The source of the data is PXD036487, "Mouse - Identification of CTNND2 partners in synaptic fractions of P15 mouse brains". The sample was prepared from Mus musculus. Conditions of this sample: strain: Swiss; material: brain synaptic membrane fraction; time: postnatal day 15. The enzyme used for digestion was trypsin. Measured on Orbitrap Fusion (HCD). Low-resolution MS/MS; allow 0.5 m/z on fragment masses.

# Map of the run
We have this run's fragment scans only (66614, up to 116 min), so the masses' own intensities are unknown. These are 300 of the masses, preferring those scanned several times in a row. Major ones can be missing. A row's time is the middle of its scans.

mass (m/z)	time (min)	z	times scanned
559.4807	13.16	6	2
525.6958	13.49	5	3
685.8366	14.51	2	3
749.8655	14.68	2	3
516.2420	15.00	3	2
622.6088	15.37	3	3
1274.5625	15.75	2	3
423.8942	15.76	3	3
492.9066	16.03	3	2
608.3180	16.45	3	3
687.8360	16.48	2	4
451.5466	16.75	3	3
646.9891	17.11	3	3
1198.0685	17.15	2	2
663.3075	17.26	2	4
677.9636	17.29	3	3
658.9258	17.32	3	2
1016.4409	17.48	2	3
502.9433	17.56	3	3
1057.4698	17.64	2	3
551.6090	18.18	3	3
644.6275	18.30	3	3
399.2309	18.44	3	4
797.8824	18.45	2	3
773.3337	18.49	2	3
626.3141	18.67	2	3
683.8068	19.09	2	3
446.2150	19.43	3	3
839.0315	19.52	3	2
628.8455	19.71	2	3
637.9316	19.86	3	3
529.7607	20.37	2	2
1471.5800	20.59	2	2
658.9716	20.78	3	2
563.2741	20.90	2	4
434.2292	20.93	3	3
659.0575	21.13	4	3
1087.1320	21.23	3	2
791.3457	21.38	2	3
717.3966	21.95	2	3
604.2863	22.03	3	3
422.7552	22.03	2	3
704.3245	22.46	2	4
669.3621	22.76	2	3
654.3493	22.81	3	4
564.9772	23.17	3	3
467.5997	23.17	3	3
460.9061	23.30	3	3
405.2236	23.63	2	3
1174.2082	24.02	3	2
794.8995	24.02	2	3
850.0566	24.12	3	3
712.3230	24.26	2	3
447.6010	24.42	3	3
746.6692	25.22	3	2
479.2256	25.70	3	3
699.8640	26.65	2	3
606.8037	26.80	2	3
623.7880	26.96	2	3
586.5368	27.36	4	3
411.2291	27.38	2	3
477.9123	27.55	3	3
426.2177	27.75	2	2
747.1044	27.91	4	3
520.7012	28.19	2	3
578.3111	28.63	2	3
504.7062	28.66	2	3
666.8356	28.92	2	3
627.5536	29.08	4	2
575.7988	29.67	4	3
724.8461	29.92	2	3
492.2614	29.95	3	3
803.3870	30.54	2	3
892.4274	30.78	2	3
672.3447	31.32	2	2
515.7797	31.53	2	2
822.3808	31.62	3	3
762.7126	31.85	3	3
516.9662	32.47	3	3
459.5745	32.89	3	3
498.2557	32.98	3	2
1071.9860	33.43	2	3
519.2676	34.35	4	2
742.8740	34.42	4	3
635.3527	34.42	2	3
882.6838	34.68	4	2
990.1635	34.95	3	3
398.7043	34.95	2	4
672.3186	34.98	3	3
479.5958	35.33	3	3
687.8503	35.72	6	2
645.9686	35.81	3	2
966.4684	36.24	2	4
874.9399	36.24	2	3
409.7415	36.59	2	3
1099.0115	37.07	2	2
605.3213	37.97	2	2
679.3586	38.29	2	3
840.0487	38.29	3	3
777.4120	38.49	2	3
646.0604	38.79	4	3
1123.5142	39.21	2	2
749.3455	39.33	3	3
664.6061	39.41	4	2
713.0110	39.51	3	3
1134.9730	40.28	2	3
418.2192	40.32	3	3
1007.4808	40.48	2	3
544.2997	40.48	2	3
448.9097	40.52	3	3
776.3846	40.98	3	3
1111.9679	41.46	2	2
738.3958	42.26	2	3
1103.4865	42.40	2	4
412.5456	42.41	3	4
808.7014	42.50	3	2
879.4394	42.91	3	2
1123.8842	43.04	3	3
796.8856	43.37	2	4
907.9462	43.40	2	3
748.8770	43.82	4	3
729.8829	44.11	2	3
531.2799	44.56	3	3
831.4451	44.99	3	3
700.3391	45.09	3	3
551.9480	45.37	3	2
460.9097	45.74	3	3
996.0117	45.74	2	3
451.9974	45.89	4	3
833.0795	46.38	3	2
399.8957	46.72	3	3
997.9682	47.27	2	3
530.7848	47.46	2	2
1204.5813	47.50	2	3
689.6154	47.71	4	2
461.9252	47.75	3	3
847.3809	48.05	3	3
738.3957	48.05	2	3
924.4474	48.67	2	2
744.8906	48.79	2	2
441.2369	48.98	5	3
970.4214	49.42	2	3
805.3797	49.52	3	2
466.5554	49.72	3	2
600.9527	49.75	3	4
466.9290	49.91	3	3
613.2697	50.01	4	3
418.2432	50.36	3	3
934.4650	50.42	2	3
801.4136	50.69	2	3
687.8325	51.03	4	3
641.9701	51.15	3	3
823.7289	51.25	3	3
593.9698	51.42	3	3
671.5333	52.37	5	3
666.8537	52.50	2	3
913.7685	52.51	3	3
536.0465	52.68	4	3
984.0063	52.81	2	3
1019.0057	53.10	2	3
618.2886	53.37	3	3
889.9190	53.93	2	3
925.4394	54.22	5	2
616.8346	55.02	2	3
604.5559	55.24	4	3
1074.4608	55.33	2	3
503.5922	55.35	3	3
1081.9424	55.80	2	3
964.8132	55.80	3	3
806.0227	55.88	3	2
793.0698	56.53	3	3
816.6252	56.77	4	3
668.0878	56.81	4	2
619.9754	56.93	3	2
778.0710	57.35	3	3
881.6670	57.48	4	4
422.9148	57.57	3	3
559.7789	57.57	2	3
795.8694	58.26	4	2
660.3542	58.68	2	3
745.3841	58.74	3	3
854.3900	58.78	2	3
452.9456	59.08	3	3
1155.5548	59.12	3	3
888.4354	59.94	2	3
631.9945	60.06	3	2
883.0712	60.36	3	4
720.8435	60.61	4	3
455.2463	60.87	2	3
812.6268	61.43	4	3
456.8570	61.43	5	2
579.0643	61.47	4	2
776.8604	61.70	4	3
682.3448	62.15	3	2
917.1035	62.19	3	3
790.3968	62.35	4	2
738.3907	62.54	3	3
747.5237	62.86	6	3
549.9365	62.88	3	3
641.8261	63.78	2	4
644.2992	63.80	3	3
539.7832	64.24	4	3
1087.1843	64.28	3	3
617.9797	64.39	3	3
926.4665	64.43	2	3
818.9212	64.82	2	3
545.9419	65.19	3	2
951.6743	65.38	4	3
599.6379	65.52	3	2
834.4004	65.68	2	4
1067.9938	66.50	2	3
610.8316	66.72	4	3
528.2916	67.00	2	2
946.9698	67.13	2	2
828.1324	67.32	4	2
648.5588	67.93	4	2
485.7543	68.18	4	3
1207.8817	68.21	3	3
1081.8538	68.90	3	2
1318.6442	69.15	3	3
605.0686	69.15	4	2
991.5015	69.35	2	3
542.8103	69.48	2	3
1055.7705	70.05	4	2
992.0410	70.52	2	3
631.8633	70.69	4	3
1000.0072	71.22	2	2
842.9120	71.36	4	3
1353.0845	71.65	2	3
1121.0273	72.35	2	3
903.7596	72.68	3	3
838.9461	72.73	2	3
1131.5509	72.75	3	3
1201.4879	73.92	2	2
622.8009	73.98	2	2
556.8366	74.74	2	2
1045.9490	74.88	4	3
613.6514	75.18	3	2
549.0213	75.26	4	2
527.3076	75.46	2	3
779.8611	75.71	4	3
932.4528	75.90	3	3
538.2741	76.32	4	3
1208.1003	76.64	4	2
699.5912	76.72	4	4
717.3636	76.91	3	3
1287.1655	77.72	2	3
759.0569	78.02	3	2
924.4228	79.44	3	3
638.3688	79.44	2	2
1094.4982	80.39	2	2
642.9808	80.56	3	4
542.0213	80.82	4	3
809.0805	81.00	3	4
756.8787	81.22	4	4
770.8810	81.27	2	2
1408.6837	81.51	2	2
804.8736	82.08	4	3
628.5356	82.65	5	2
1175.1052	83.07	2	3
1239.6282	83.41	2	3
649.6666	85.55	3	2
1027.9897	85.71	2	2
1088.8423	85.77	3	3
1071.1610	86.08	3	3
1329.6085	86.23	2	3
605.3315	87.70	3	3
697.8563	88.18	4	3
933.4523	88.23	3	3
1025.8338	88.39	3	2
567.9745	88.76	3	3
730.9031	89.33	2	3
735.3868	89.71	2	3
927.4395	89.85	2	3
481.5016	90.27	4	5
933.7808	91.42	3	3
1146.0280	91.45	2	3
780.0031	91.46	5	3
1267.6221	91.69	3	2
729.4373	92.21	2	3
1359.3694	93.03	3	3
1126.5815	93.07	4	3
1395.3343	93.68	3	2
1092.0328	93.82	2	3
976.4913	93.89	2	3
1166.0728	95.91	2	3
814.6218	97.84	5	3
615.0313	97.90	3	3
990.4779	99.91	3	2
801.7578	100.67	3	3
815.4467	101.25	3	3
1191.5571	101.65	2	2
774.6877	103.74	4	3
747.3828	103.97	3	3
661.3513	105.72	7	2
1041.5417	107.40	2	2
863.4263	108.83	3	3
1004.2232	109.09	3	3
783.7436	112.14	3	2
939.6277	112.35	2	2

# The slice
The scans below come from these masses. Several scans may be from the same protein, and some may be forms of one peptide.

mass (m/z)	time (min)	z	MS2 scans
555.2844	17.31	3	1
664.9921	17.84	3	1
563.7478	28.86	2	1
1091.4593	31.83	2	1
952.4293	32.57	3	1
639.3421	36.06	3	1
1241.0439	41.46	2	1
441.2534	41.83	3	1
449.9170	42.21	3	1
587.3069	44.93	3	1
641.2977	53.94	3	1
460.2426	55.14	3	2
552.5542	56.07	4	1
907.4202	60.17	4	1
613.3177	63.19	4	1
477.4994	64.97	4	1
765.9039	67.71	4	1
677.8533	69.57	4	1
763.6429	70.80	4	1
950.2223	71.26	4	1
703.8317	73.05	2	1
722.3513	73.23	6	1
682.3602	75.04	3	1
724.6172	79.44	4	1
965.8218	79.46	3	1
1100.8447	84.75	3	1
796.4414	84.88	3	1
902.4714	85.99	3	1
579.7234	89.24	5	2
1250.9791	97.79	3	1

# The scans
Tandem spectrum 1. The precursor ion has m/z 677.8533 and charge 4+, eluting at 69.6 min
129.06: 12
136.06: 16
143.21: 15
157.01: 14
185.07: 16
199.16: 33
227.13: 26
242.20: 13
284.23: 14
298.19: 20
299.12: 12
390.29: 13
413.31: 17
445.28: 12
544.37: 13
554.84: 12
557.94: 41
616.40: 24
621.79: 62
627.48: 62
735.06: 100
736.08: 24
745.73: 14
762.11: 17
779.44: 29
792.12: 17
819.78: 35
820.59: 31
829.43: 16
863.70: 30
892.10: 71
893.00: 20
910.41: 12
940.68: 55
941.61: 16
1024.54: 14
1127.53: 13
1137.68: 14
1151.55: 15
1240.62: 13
Rank 1: SPLDPMTSPGSGLILQANFVHSQRR
Confidence: 90%
Other possibilities: none
Source protein: 3',5'-cyclic-AMP phosphodiesterase 4D (Pde4d, Q01063)
Assigned peaks:
557.94: y9^2
735.06: y12^2
819.78: y14^2
863.70: y15^2
892.10: y16^2
940.68: y17^2
627.48: y17^3
185.07: b2
298.19: b3
413.31: b4
829.43: b8
1127.53: b12
1240.62: b13
157.01: a2 or y1-18

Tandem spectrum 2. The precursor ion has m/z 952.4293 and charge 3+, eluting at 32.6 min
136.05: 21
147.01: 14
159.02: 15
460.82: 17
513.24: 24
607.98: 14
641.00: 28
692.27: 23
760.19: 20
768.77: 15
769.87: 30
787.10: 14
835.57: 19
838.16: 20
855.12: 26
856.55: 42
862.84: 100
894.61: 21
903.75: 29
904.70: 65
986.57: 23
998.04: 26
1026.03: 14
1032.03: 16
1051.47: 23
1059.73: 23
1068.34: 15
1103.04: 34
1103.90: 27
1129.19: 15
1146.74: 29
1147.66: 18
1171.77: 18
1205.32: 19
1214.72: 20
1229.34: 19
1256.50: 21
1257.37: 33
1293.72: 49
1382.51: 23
Rank 1: IGTAGYSSGSSGGGSGYQDLGTSDSGRASSK via the M+1 peak
Confidence: 90%
Other possibilities: none
Source protein: Leucine zipper putative tumor suppressor 3 (Lzts3, A2AHG0)
Assigned peaks:
147.01: y1
692.27: y7
894.61: y9
641.00: y13^2
1059.73: y23^2
1103.04: y24^2
1146.74: y25^2
1256.50: y27^2
838.16: y27^3
513.24: b12^2
136.05: imm. Y

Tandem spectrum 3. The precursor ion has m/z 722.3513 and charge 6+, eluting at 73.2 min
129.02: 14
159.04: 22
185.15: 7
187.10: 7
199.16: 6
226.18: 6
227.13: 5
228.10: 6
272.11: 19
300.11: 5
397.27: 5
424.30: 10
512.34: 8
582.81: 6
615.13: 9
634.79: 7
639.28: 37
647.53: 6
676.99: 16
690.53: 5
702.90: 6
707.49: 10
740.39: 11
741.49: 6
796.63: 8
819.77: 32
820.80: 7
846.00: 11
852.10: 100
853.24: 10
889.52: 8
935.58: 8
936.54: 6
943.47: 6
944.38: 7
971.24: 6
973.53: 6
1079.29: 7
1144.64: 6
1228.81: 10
Rank 1: KVPVPEGLDLDAWINEPPSDSESEDEKPKAIFHEEEPR
Confidence: 90%
Other possibilities: none
Source protein: AP-3 complex subunit delta-1 (Ap3d1, O54774)
Assigned peaks:
272.11: y2
943.47: y7
676.99: y11^2
971.24: y16^2
1079.29: y18^2
1228.81: y21^2
819.77: y21^3
852.10: y22^3
228.10: b2
424.30: b4
707.49: b7
935.58: b9
512.34: y4-18
846.00: y22-18^3
690.53: b7-17
159.04: imm. W
936.54: b9 M+1

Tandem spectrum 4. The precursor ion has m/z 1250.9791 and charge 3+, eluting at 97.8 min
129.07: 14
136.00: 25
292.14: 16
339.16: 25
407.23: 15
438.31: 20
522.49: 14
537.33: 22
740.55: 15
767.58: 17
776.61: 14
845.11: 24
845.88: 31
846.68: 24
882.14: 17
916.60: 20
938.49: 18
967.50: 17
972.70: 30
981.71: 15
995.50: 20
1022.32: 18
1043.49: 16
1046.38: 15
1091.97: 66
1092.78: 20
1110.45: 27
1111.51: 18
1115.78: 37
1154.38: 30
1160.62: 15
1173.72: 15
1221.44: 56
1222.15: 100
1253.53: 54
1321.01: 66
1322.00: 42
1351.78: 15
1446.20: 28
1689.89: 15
Rank 1: YQDAPGVEHIPVVQIDLSVPLKVPGMPMSDQYVK via the M+1 peak
Confidence: 75%
Other possibilities: YQDAPGVEHIPVVQ[Deamidated]IDLSVPLKVPGMPMSDQYVK 10%; something else 15%
The extra dalton could be deamidation or an isotope peak.
Source protein: AP-3 complex subunit delta-1 (Ap3d1, O54774)
Assigned peaks (best match):
537.33: y4
967.50: y8
1351.78: y12
740.55: y13^2
1689.89: y15
845.88: y15^2
995.50: y18^2
1222.15: y22^2
1321.01: y24^2
1446.20: y26^2
1091.97: y30^3
292.14: b2
407.23: b3
1110.45: b10
767.58: b14^2
981.71: b18^2
129.07: y1-18
1043.49: y19-18^2
972.70: b18-18^2
1022.32: b19-18^2
136.00: imm. Y
1111.51: b10 M+1

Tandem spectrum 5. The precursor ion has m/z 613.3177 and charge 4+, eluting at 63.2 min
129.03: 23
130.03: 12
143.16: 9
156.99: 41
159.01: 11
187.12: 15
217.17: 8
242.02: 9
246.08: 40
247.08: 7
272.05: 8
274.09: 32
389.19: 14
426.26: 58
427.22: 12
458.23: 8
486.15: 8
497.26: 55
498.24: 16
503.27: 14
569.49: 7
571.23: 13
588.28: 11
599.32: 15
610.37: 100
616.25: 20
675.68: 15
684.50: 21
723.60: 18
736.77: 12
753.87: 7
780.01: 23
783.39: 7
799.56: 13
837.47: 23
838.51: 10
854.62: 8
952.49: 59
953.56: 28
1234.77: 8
Rank 1: SSTIQSSSIILLDTLLTENDGDK
Confidence: 60%
Other possibilities: something else 40%
Source protein: 5-hydroxytryptamine receptor 2B (Htr2b, Q02152), if the peptide is right
Assigned peaks:
610.37: y11^2
389.19: b4
616.25: b12^2
952.49: b18^2
129.03: y1-18
156.99: b2-18

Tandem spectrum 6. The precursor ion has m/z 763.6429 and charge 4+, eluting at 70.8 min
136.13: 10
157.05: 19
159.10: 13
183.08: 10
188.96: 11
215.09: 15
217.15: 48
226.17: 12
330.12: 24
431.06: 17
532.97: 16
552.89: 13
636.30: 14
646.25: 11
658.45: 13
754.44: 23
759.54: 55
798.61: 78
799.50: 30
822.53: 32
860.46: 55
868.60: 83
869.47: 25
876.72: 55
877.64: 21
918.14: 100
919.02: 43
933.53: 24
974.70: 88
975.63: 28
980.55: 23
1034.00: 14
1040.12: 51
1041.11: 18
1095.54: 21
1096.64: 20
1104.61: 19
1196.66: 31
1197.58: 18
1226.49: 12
Rank 1: RVGYLAASQCFHEGTDVIMLTTNQIRK
Confidence: 90%
Other possibilities: none
Source protein: AP-3 complex subunit delta-1 (Ap3d1, O54774)
Assigned peaks:
658.45: y5
759.54: y6
860.46: y7
431.06: y7^2
1104.61: y9
552.89: y9^2
157.05: b3^2
868.60: b16^2
918.14: b17^2
974.70: b18^2
1040.12: b19^2
1196.66: b11 or y21^2
136.13: imm. Y

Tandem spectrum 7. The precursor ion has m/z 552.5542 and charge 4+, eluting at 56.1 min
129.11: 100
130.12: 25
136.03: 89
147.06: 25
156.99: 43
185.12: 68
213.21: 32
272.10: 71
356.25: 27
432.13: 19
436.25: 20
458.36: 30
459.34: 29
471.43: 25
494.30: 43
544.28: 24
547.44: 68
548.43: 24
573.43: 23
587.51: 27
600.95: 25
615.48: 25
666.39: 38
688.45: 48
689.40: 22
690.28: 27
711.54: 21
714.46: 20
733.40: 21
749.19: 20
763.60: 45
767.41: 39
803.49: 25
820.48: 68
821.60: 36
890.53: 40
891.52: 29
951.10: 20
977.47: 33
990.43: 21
Rank 1: not identified

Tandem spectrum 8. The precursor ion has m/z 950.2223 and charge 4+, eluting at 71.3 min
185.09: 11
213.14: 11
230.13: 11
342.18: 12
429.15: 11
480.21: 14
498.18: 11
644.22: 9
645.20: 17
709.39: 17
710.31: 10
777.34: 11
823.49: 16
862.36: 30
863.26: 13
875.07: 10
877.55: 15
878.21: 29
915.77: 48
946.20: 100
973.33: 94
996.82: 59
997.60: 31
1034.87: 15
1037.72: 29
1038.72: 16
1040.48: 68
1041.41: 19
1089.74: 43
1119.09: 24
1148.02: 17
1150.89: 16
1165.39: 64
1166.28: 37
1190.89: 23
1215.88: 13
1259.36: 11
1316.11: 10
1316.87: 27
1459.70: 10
Rank 1: QTESSFMAGDINSTPTLNRGTMGNHLLTNPVLQPR
Confidence: 90%
Other possibilities: none
Source protein: Adhesion G protein-coupled receptor L1 (Adgrl1, Q80TR1)
Assigned peaks:
709.39: y6
823.49: y7
1037.72: y9
1150.89: y10
1165.39: y21^2
777.34: y21^3
1215.88: y22^2
1259.36: y23^2
915.77: y25^3
973.33: y27^3
996.82: y28^3
1040.48: y29^3
230.13: b2
213.14: b2-17
342.18: b3-17
429.15: b4-17
946.20: p-18^4
710.31: y6 M+1
1038.72: y9 M+1

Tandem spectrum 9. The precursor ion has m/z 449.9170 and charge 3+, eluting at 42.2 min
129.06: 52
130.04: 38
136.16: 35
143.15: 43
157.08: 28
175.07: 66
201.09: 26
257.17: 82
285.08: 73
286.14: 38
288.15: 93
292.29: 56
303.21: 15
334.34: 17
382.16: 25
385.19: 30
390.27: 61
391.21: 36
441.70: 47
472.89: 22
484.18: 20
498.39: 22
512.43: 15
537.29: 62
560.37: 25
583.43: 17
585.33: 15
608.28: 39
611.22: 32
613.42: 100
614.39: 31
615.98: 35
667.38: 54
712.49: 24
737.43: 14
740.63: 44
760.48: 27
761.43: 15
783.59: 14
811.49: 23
Rank 1: VERLIEAFSQR
Confidence: 99%
Other possibilities: none
Source protein: IQ motif and SEC7 domain-containing protein 1 (Iqsec1, Q8R0S2) (or a close relative)
Assigned peaks:
175.07: y1
303.21: y2
390.27: y3
537.29: y4
608.28: y5
737.43: y6
560.37: y9^2
385.19: b3
498.39: b4
811.49: b7
157.08: y1-18
201.09: a2

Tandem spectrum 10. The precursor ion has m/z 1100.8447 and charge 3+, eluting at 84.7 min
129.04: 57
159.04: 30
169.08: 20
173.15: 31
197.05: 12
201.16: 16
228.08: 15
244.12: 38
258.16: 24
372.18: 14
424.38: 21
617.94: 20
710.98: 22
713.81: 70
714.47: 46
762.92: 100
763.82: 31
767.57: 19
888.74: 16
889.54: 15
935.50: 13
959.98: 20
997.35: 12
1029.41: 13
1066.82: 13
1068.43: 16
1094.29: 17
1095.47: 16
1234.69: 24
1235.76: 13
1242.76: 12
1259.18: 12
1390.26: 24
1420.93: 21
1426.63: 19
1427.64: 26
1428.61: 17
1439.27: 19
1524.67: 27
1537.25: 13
Rank 1: KVPVPEGLDLDAWINEPPSDSES[Phospho]EDEKPK
Confidence: 40%
Other possibilities: KVPVPEGLDLDAWINEPPSDS[Phospho]ESEDEKPK 30%; KVPVPEGLDLDAWINEPPS[Phospho]DSESEDEKPK 15%; something else 15%
The fragments leave the site open.
Source protein: AP-3 complex subunit delta-1 (Ap3d1, O54774)
Assigned peaks (best match):
244.12: y2
372.18: y3
1427.64: y12
714.47: y12^2
1524.67: y13
762.92: y13^2
1439.27: y25^2
959.98: y25^3
1537.25: y27^2
228.08: b2
424.38: b4
935.50: b9
1234.69: b12
617.94: b12^2
1420.93: b13
710.98: b13^2
767.57: b14^2
1029.41: b19^2
129.04: y1-18
1426.63: y13-98
1390.26: y25-98^2
1068.43: p-98^3
159.04: imm. W
1235.76: b12 M+1
1428.61: y12 M+1

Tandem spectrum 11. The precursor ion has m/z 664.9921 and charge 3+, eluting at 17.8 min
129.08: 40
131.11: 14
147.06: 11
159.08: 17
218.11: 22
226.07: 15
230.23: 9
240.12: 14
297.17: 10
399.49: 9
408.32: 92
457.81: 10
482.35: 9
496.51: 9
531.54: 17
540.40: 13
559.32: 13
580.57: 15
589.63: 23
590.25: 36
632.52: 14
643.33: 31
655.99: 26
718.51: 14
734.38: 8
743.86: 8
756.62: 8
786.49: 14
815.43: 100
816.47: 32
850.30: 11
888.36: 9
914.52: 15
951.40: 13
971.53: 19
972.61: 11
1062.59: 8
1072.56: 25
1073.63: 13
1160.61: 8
Rank 1: SASS[Phospho]PKPDTKVPQATAEAK
Confidence: 80%
Other possibilities: SAS[Phospho]SPKPDTKVPQATAEAK 15%
The fragments leave the site open.
Source protein: Cell cycle exit and neuronal differentiation protein 1 (Cend1, Q9JKC6)
Assigned peaks (best match):
147.06: y1
218.11: y2
590.25: y6
718.51: y7
815.43: y8
408.32: y8^2
914.52: y9
457.81: y9^2
159.08: b2
850.30: b8
951.40: b9
540.40: b10^2
888.36: b17^2
129.08: y1-18
1062.59: b10-17
1160.61: b11-18
131.11: a2
589.63: b11^2 or b12-98^2
632.52: p-98^3
816.47: y8 M+1

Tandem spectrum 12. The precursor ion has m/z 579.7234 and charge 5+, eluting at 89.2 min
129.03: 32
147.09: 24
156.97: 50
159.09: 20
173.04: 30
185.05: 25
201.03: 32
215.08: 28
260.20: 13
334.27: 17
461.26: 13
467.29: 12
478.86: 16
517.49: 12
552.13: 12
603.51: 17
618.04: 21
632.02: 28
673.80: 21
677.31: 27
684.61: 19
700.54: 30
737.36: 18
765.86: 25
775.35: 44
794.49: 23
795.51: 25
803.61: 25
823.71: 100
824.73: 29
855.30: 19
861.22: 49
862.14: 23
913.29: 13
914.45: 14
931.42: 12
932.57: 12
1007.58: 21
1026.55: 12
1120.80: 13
Rank 1: IAELSGNRPLTVIMHTIFQERDLLK
Confidence: 99%
Other possibilities: none
Source protein: 3',5'-cyclic-AMP phosphodiesterase 4D (Pde4d, Q01063)
Assigned peaks:
147.09: y1
260.20: y2
632.02: y10^2
700.54: y11^2
765.86: y12^2
775.35: y19^3
794.49: y20^3
823.71: y21^3
861.22: y22^3
185.05: b2
129.03: y1-18
156.97: a2

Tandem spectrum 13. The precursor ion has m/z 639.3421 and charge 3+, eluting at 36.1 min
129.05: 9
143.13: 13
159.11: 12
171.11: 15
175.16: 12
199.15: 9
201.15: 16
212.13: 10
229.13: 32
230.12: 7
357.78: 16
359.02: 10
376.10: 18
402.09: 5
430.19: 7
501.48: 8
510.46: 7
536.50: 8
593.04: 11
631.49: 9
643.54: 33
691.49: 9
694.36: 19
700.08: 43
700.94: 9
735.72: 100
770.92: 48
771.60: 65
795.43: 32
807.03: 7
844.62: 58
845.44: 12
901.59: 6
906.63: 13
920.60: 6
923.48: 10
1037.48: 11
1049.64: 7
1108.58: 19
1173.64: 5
Rank 1: NNFAALTNLQDRAPSKR
Confidence: 99%
Other possibilities: none
Source protein: 3',5'-cyclic-AMP phosphodiesterase 4D (Pde4d, Q01063)
Assigned peaks:
175.16: y1
643.54: y11^2
700.08: y12^2
735.72: y13^2
770.92: y14^2
844.62: y15^2
901.59: y16^2
229.13: b2
376.10: b3
631.49: b6
212.13: b2-17
430.19: b4-17
201.15: a2
357.78: y9^3 or y6^2
593.04: y10^2 or b11-18^2

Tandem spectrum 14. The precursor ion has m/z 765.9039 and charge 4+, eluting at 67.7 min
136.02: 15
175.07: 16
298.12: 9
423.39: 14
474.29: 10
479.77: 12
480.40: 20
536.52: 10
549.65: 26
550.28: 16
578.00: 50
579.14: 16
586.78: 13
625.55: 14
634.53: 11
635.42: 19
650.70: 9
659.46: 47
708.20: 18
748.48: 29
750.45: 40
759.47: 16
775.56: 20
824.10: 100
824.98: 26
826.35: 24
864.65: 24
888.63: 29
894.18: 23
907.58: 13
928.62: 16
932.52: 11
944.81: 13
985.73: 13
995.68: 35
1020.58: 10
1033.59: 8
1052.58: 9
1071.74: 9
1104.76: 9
Rank 1: LRVEHLPLLTIEPPSDSSVELSDRSDR
Confidence: 90%
Other possibilities: none
Source protein: IQ motif and SEC7 domain-containing protein 1 (Iqsec1, Q8R0S2)
Assigned peaks:
175.07: y1
775.56: y14^2
824.10: y15^2
888.63: y16^2
944.81: y17^2
995.68: y18^2
136.02: b2^2
635.42: b5
748.48: b6
423.39: b7^2
479.77: b8^2
1071.74: b9
536.52: b9^2
708.20: b12^2
578.00: b10-18^2
1033.59: b19-18^2
586.78: b10^2 or y16-18^3

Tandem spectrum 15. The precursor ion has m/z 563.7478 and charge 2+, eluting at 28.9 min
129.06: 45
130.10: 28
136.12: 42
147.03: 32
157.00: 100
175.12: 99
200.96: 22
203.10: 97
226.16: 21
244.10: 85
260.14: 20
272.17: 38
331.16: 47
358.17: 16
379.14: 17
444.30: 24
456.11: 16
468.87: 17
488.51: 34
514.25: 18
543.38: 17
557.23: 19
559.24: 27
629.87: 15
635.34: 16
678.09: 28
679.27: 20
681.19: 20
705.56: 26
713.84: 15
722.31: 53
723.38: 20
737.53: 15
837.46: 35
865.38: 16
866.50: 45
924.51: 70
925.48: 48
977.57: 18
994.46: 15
Rank 1: SDSDYDLSPK
Confidence: 99%
Other possibilities: none
Source protein: 3',5'-cyclic-AMP phosphodiesterase 4D (Pde4d, Q01063)
Assigned peaks:
147.03: y1
244.10: y2
331.16: y3
444.30: y4
559.24: y5
722.31: y6
837.46: y7
924.51: y8
203.10: b2
129.06: y1-18
226.16: y2-18
865.38: b8-18
175.12: a2
136.12: imm. Y
723.38: y6 M+1
925.48: y8 M+1

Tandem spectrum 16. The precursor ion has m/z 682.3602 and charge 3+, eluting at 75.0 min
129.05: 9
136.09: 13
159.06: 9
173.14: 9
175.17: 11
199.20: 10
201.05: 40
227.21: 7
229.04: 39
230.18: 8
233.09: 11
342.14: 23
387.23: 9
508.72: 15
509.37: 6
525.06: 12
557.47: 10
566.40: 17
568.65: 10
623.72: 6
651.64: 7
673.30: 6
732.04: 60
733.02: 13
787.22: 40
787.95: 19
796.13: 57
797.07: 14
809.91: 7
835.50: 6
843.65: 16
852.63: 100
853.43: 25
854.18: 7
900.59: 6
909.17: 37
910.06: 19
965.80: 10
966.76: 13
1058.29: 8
Rank 1: DLILQCLDDKDESIRLR
Confidence: 99%
Other possibilities: none
Source protein: AP-3 complex subunit delta-1 (Ap3d1, O54774)
Assigned peaks:
175.17: y1
557.47: y4
387.23: y6^2
508.72: y8^2
623.72: y10^2
732.04: y12^2
796.13: y13^2
852.63: y14^2
568.65: y14^3
909.17: y15^2
965.80: y16^2
229.04: b2
342.14: b3
843.65: y14-18^2
201.05: a2
566.40: y9^2 or b5-17

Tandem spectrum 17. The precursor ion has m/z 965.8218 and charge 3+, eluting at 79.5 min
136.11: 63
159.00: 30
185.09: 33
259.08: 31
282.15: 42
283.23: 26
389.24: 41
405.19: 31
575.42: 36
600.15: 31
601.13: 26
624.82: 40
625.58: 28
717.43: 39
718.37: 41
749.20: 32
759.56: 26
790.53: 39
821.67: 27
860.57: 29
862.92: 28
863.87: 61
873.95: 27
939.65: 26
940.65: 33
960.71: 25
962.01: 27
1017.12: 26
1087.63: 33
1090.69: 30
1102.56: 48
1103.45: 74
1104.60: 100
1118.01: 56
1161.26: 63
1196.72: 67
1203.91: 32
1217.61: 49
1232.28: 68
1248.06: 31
Relative to scan 6, this peptide measures about 156.10 Da lighter. Recurring here: that scan's y6, y7 and y9. Shifted by that mass, divided by the ion's charge: scan 6's b19^2 to 962.01 (b18^2 here).
Rank 1: VGYLAASQCFHEGTDVIMLTTNQIRK
Confidence: 90%
Other possibilities: none
Source protein: AP-3 complex subunit delta-1 (Ap3d1, O54774)
Assigned peaks:
759.56: y6
860.57: y7
1104.60: y9
1217.61: y10
1118.01: y19^2
1161.26: y20^2
1196.72: y21^2
1232.28: y22^2
575.42: b6
962.01: b18^2
790.53: b8 or b15^2
136.11: imm. Y

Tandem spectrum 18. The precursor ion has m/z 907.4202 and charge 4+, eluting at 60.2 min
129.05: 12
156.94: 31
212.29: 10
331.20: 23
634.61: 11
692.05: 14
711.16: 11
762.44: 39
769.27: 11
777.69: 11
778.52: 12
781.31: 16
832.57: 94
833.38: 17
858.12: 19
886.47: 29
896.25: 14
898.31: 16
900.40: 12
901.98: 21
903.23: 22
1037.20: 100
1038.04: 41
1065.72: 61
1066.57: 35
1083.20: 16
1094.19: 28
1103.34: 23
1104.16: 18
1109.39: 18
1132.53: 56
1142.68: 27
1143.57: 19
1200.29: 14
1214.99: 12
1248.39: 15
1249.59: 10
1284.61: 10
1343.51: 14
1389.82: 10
Rank 1: GSSEASPSRDASPGGPGGPGFASTDISMYTLSRDPSK
Confidence: 90%
Other possibilities: none
Source protein: Voltage-dependent calcium channel gamma-8 subunit (Cacng8, Q8VHW2)
Assigned peaks:
331.20: y3
1284.61: y11
1037.20: y19^2
692.05: y19^3
1065.72: y20^2
1094.19: y21^2
1142.68: y22^2
762.44: y22^3
781.31: y23^3
1248.39: y25^2
832.57: y25^3
1132.53: b12
1343.51: b15
777.69: b18^2
129.05: y1-18
769.27: b18-18^2 or b18-17^2
886.47: y8-17 or y16^2

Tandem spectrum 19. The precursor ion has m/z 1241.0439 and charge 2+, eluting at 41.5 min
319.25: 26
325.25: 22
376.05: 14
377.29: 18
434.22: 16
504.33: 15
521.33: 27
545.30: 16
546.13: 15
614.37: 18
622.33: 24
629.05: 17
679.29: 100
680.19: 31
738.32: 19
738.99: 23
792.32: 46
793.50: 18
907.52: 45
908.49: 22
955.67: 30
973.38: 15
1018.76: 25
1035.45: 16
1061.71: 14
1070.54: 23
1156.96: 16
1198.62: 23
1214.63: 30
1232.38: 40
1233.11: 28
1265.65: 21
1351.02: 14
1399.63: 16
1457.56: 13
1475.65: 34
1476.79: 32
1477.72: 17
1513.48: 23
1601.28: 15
Rank 1: IGTAGYSSGSSGGGSGYQDLGTSDSGR
Confidence: 90%
Other possibilities: none
Source protein: Leucine zipper putative tumor suppressor 3 (Lzts3, A2AHG0)
Assigned peaks:
319.25: y3
434.22: y4
521.33: y5
622.33: y6
679.29: y7
792.32: y8
907.52: y9
1035.45: y10
1198.62: y11
1399.63: y14
504.33: y5-17
325.25: b4-18
545.30: b6-18
1265.65: b16-18
1232.38: p-18^2
680.19: y7 M+1
793.50: y8 M+1
908.49: y9 M+1

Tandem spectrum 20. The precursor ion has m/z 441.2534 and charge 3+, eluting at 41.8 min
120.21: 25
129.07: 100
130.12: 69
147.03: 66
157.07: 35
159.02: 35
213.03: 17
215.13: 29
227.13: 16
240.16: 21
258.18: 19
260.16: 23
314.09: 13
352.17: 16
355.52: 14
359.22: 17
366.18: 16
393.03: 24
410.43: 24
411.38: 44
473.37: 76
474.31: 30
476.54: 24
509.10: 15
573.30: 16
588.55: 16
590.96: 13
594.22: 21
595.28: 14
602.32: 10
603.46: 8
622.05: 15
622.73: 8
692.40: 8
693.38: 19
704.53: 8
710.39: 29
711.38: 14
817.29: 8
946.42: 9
Rank 1: QEILQHVDVIK
Confidence: 99%
Other possibilities: none
Source protein: Alpha-N-acetylneuraminate alpha-2,8-sialyltransferase ST8SIA3 (St8sia3, Q64689)
Assigned peaks:
147.03: y1
260.16: y2
359.22: y3
474.31: y4
573.30: y5
710.39: y6
476.54: y8^2
258.18: b2
129.07: y1-18
692.40: y6-18
693.38: y6-17
240.16: b2-18
366.18: b6-18^2
946.42: b8-17
473.37: b8-18^2
355.52: y6^2 or y9^3
588.55: b10^2 or y10-18^2
711.38: y6 M+1

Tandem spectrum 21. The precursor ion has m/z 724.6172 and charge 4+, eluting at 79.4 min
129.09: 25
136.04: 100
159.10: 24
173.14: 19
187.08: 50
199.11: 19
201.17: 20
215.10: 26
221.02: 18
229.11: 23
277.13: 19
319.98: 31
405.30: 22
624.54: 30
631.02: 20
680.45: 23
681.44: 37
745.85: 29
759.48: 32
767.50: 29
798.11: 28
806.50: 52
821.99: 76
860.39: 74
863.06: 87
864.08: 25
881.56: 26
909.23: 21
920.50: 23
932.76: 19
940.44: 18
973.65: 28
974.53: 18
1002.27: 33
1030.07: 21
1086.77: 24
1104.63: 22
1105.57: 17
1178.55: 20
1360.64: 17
The same neutral mass as scan 17, at another charge and at about the same time. Recurring here: scan 17's y6, y7 and y9.
Rank 1: VGYLAASQCFHEGTDVIMLTTNQIRK
Confidence: 90%
Other possibilities: none
Source protein: AP-3 complex subunit delta-1 (Ap3d1, O54774)
Assigned peaks:
759.48: y6
860.39: y7
973.65: y8
1104.63: y9
1002.27: y17^2
798.11: y21^3
821.99: y22^3
319.98: b3
405.30: a4
129.09: a2 or y1-18
136.04: imm. Y
974.53: y8 M+1
1105.57: y9 M+1

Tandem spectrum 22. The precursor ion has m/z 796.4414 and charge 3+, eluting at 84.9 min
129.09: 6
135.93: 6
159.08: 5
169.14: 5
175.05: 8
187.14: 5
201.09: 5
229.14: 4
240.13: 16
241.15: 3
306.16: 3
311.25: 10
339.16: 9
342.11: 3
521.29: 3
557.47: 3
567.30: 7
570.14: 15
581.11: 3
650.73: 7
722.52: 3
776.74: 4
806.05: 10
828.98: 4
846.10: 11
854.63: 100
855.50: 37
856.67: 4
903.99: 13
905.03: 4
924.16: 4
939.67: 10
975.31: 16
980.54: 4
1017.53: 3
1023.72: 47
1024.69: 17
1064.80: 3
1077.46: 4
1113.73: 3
Rank 1: LDIPAAVPPAAEEPSFLQPLRR
Confidence: 90%
Other possibilities: none
Source protein: Inactive rhomboid protein 1 (Rhbdf1, Q6PIX5)
Assigned peaks:
175.05: y1
1113.73: y9
557.47: y9^2
806.05: y14^2
854.63: y15^2
570.14: y15^3
903.99: y16^2
939.67: y17^2
975.31: y18^2
1023.72: y19^2
229.14: b2
342.11: b3
924.16: b18^2
201.09: a2

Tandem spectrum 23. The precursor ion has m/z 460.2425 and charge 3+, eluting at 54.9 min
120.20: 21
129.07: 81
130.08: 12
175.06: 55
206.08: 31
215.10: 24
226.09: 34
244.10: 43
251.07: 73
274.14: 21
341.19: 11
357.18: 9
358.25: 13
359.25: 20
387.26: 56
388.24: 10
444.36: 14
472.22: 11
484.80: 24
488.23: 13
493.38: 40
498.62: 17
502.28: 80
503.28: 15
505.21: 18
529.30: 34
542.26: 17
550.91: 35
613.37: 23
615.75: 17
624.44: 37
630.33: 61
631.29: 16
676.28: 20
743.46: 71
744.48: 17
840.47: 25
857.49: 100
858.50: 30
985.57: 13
Rank 1: MFDKNLQDLVR
Confidence: 99%
Other possibilities: none
Source protein: AP-3 complex subunit delta-1 (Ap3d1, O54774)
Assigned peaks:
175.06: y1
274.14: y2
387.26: y3
502.28: y4
630.33: y5
743.46: y6
857.49: y7
985.57: y8
493.38: y8^2
550.91: y9^2
624.44: y10^2
840.47: y7-17
505.21: b4-17
251.07: a2
542.26: y9-17^2 or y9-18^2
120.20: imm. F
388.24: y3 M+1
503.28: y4 M+1
631.29: y5 M+1
744.48: y6 M+1
858.50: y7 M+1

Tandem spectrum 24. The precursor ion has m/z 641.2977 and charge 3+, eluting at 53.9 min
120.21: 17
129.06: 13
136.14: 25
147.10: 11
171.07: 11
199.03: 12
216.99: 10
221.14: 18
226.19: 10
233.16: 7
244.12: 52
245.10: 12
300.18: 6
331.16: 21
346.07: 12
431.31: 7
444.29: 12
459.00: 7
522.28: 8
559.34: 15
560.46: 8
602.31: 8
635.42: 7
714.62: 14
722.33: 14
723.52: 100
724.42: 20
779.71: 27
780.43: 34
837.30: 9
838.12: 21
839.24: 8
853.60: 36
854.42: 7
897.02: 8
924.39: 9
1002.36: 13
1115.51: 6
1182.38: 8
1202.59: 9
Relative to scan 15, this peptide measures about 795.39 Da heavier. Recurring here: that scan's y1, y2, y3, y4, y5, y6, y7 and y8.
Rank 1: ESFLYRSDSDYDLSPK
Confidence: 99%
Other possibilities: none
Source protein: 3',5'-cyclic-AMP phosphodiesterase 4D (Pde4d, Q01063)
Assigned peaks:
147.10: y1
244.12: y2
331.16: y3
444.29: y4
559.34: y5
722.33: y6
837.30: y7
924.39: y8
723.52: y12^2
779.71: y13^2
853.60: y14^2
897.02: y15^2
216.99: b2
129.06: y1-18
226.19: y2-18
199.03: b2-18
346.07: b3-18
1182.38: b10-18
635.42: p-18^3
120.21: imm. F
136.14: imm. Y

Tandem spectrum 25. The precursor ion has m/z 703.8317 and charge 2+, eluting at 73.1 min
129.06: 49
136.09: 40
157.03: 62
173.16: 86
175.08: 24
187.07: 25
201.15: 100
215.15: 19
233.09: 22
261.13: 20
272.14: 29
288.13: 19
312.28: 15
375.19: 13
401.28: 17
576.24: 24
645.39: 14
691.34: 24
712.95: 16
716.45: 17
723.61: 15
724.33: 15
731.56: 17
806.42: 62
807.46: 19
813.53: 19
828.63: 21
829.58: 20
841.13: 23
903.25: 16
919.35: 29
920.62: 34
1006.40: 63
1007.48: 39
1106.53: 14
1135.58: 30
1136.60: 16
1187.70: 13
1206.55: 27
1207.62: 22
Rank 1: SLAESIDDALNCR
Confidence: 99%
Other possibilities: none
Source protein: IQ motif and SEC7 domain-containing protein 1 (Iqsec1, Q8R0S2)
Assigned peaks:
175.08: y1
576.24: y5
691.34: y6
806.42: y7
919.35: y8
1006.40: y9
1135.58: y10
1206.55: y11
201.15: b2
272.14: b3
401.28: b4
716.45: b7
157.03: y1-18
261.13: y2-17
375.19: y3-17
173.16: a2
807.46: y7 M+1
1007.48: y9 M+1
1136.60: y10 M+1
1207.62: y11 M+1

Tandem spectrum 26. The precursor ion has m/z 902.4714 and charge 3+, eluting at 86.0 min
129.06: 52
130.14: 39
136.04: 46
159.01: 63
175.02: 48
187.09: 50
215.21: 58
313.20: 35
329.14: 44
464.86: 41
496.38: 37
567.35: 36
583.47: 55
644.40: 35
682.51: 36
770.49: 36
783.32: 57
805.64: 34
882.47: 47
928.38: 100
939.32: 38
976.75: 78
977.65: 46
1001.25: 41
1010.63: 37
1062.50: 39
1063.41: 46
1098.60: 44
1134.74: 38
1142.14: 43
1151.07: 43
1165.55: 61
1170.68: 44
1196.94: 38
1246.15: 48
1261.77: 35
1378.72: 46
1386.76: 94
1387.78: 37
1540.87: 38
Rank 1: TLVALFTDHQWVEPSVVTADLHAR
Confidence: 90%
Other possibilities: none
Source protein: Neuroligin-3 (Nlgn3, Q8BYM5)
Assigned peaks:
175.02: y1
496.38: y4
783.32: y7
882.47: y8
1165.55: y11
583.47: y11^2
1196.94: y21^2
1246.15: y22^2
215.21: b2
187.09: a2
159.01: imm. W

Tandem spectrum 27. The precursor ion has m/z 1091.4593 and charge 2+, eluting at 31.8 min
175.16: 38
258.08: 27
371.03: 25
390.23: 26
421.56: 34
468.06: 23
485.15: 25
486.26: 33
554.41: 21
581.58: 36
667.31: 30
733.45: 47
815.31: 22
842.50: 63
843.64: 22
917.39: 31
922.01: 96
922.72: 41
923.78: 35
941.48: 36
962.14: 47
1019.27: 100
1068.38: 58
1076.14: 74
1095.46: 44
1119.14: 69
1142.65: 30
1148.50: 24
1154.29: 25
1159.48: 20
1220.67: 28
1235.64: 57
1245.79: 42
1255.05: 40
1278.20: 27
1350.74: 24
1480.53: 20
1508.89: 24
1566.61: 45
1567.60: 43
Rank 1: TSSLNLSEDSEGGGDNNDSQR
Confidence: 90%
Other possibilities: none
Source protein: Roquin-1 (Rc3h1, Q4VGL6)
Assigned peaks:
175.16: y1
390.23: y3
733.45: y6
962.14: y9
1019.27: y10
1148.50: y11
1235.64: y12
1350.74: y13
1566.61: y15
1220.67: b12
258.08: b3-18
371.03: b4-18
485.15: b5-18
486.26: b5-17
815.31: b8-17
1567.60: y15 M+1

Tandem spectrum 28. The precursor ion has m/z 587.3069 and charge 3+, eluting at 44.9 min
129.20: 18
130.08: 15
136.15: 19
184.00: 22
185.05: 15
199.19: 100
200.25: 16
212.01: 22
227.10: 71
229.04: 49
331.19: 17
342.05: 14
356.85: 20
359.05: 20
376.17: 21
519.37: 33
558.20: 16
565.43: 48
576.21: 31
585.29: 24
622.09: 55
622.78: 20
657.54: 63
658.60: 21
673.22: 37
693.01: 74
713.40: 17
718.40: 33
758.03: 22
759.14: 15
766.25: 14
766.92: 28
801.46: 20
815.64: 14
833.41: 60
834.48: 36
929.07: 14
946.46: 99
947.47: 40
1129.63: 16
Against scan 13, the neutral mass is about 156.11 Da lighter. Shared peaks include that scan's b2 and b3. Moved by the same mass, divided by the ion's charge: that scan's y11^2 to 565.43 (y10^2 here), y12^2 to 622.09 (y11^2 here), y13^2 to 657.54 (y12^2 here), y14^2 to 693.01 (y13^2 here), y15^2 to 766.25 (y14^2 here).
Rank 1: NNFAALTNLQDRAPSK
Confidence: 99%
Other possibilities: none
Source protein: 3',5'-cyclic-AMP phosphodiesterase 4D (Pde4d, Q01063)
Assigned peaks:
331.19: y3
558.20: y5
673.22: y6
801.46: y7
1129.63: y10
565.43: y10^2
622.09: y11^2
657.54: y12^2
693.01: y13^2
766.25: y14^2
229.04: b2
376.17: b3
212.01: b2-17
359.05: b3-17

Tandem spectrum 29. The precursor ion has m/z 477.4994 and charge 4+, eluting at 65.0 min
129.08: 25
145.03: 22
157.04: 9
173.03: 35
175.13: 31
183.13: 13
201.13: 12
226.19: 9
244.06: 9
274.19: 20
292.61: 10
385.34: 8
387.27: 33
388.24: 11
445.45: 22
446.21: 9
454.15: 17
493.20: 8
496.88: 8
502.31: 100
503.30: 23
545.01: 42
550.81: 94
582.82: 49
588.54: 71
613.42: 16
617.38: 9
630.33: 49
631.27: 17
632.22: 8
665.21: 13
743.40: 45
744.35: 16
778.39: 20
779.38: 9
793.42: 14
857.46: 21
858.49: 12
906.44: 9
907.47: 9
Relative to scan 23, the neutral mass is about 528.26 Da heavier. Recurring here: scan 23's y2, y3, y4, y5, y6, y7, y8^2 and y9^2.
Rank 1: GSIDRMFDKNLQDLVR
Confidence: 99%
Other possibilities: none
Source protein: AP-3 complex subunit delta-1 (Ap3d1, O54774)
Assigned peaks:
175.13: y1
274.19: y2
387.27: y3
502.31: y4
630.33: y5
743.40: y6
857.46: y7
493.20: y8^2
550.81: y9^2
588.54: y14^3
617.38: y15^3
145.03: b2
582.82: b10^2
157.04: y1-18
388.24: y3 M+1
503.30: y4 M+1
631.27: y5 M+1
744.35: y6 M+1
858.49: y7 M+1

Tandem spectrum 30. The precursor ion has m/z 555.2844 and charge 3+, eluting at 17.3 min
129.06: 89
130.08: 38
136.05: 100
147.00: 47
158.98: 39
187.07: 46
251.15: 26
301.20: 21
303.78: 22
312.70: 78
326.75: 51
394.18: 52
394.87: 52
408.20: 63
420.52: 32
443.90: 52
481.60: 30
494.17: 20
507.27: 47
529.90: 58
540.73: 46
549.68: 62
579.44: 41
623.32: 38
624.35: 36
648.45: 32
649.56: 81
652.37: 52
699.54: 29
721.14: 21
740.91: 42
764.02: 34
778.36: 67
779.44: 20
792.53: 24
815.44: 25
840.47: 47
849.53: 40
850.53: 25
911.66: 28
Rank 1: HTRGSIYAGDVSSSVK
Confidence: 99%
Other possibilities: none
Source protein: Adhesion G protein-coupled receptor L1 (Adgrl1, Q80TR1)
Assigned peaks:
147.00: y1
507.27: y5
303.78: y6^2
721.14: y7
778.36: y8
849.53: y9
764.02: y15^2
652.37: b6
326.75: b6^2
815.44: b7
408.20: b7^2
443.90: b8^2
529.90: b10^2
579.44: b11^2
129.06: y1-18
136.05: imm. Y
779.44: y8 M+1
850.53: y9 M+1

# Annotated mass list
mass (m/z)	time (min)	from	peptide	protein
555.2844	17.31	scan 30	HTRGSIYAGDVSSSVK	Adgrl1
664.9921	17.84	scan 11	SASS[Phospho]PKPDTKVPQATAEAK (site uncertain)	Cend1
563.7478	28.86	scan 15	SDSDYDLSPK	Pde4d
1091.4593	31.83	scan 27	TSSLNLSEDSEGGGDNNDSQR	Rc3h1
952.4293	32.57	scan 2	IGTAGYSSGSSGGGSGYQDLGTSDSGRASSK via the M+1 peak	Lzts3
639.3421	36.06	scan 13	NNFAALTNLQDRAPSKR	Pde4d
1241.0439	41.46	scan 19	IGTAGYSSGSSGGGSGYQDLGTSDSGR	Lzts3
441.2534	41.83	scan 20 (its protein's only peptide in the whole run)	QEILQHVDVIK	St8sia3 (rests on one peptide)
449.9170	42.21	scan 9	VERLIEAFSQR	Iqsec1 (or a close relative)
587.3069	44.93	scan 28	NNFAALTNLQDRAPSK	Pde4d
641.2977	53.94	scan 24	ESFLYRSDSDYDLSPK	Pde4d
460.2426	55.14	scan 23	MFDKNLQDLVR	Ap3d1
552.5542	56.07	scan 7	unknown	-
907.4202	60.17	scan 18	GSSEASPSRDASPGGPGGPGFASTDISMYTLSRDPSK	Cacng8
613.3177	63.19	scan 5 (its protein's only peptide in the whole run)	SSTIQSSSIILLDTLLTENDGDK (uncertain)	Htr2b, if the peptide is right (rests on one peptide)
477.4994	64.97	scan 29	GSIDRMFDKNLQDLVR	Ap3d1
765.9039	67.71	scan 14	LRVEHLPLLTIEPPSDSSVELSDRSDR	Iqsec1
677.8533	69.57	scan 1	SPLDPMTSPGSGLILQANFVHSQRR	Pde4d
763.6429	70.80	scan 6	RVGYLAASQCFHEGTDVIMLTTNQIRK	Ap3d1
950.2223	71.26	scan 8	QTESSFMAGDINSTPTLNRGTMGNHLLTNPVLQPR	Adgrl1
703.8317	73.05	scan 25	SLAESIDDALNCR	Iqsec1
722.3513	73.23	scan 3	KVPVPEGLDLDAWINEPPSDSESEDEKPKAIFHEEEPR	Ap3d1
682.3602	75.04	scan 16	DLILQCLDDKDESIRLR	Ap3d1
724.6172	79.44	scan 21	VGYLAASQCFHEGTDVIMLTTNQIRK	Ap3d1
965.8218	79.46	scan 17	VGYLAASQCFHEGTDVIMLTTNQIRK	Ap3d1
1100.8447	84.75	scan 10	KVPVPEGLDLDAWINEPPSDSES[Phospho]EDEKPK (site uncertain)	Ap3d1
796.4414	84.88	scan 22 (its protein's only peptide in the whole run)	LDIPAAVPPAAEEPSFLQPLRR	Rhbdf1 (rests on one peptide)
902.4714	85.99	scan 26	TLVALFTDHQWVEPSVVTADLHAR	Nlgn3
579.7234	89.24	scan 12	IAELSGNRPLTVIMHTIFQERDLLK	Pde4d
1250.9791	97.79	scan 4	YQDAPGVEHIPVVQIDLSVPLKVPGMPMSDQYVK via the M+1 peak (uncertain)	Ap3d1

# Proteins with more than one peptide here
- Scans 1, 12, 13, 15, 24 and 28: 6 peptides of 3',5'-cyclic-AMP phosphodiesterase 4D (Pde4d, Q01063). These scans cover residues 103-143, 177-193 and 350-374 of its 747 residues.
- Scans 2 and 19: 2 peptides of Leucine zipper putative tumor suppressor 3 (Lzts3, A2AHG0). These scans cover residues 281-311 of its 700 residues.
- Scans 3, 4, 6, 10, 16, 17, 21, 23 and 29: 8 peptides of AP-3 complex subunit delta-1 (Ap3d1, O54774). These scans cover residues 8-23, 92-118, 343-359, 614-651 and 693-726 of its 1199 residues.
- Scans 8 and 30: 2 peptides of Adhesion G protein-coupled receptor L1 (Adgrl1, Q80TR1). These scans cover residues 555-570 and 1154-1188 of its 1466 residues.
- Scans 9, 14 and 25: 3 peptides of IQ motif and SEC7 domain-containing protein 1 (Iqsec1, Q8R0S2). These scans cover residues 247-259, 370-396 and 622-632 of its 961 residues. 1 of the peptides could also come from a close relative.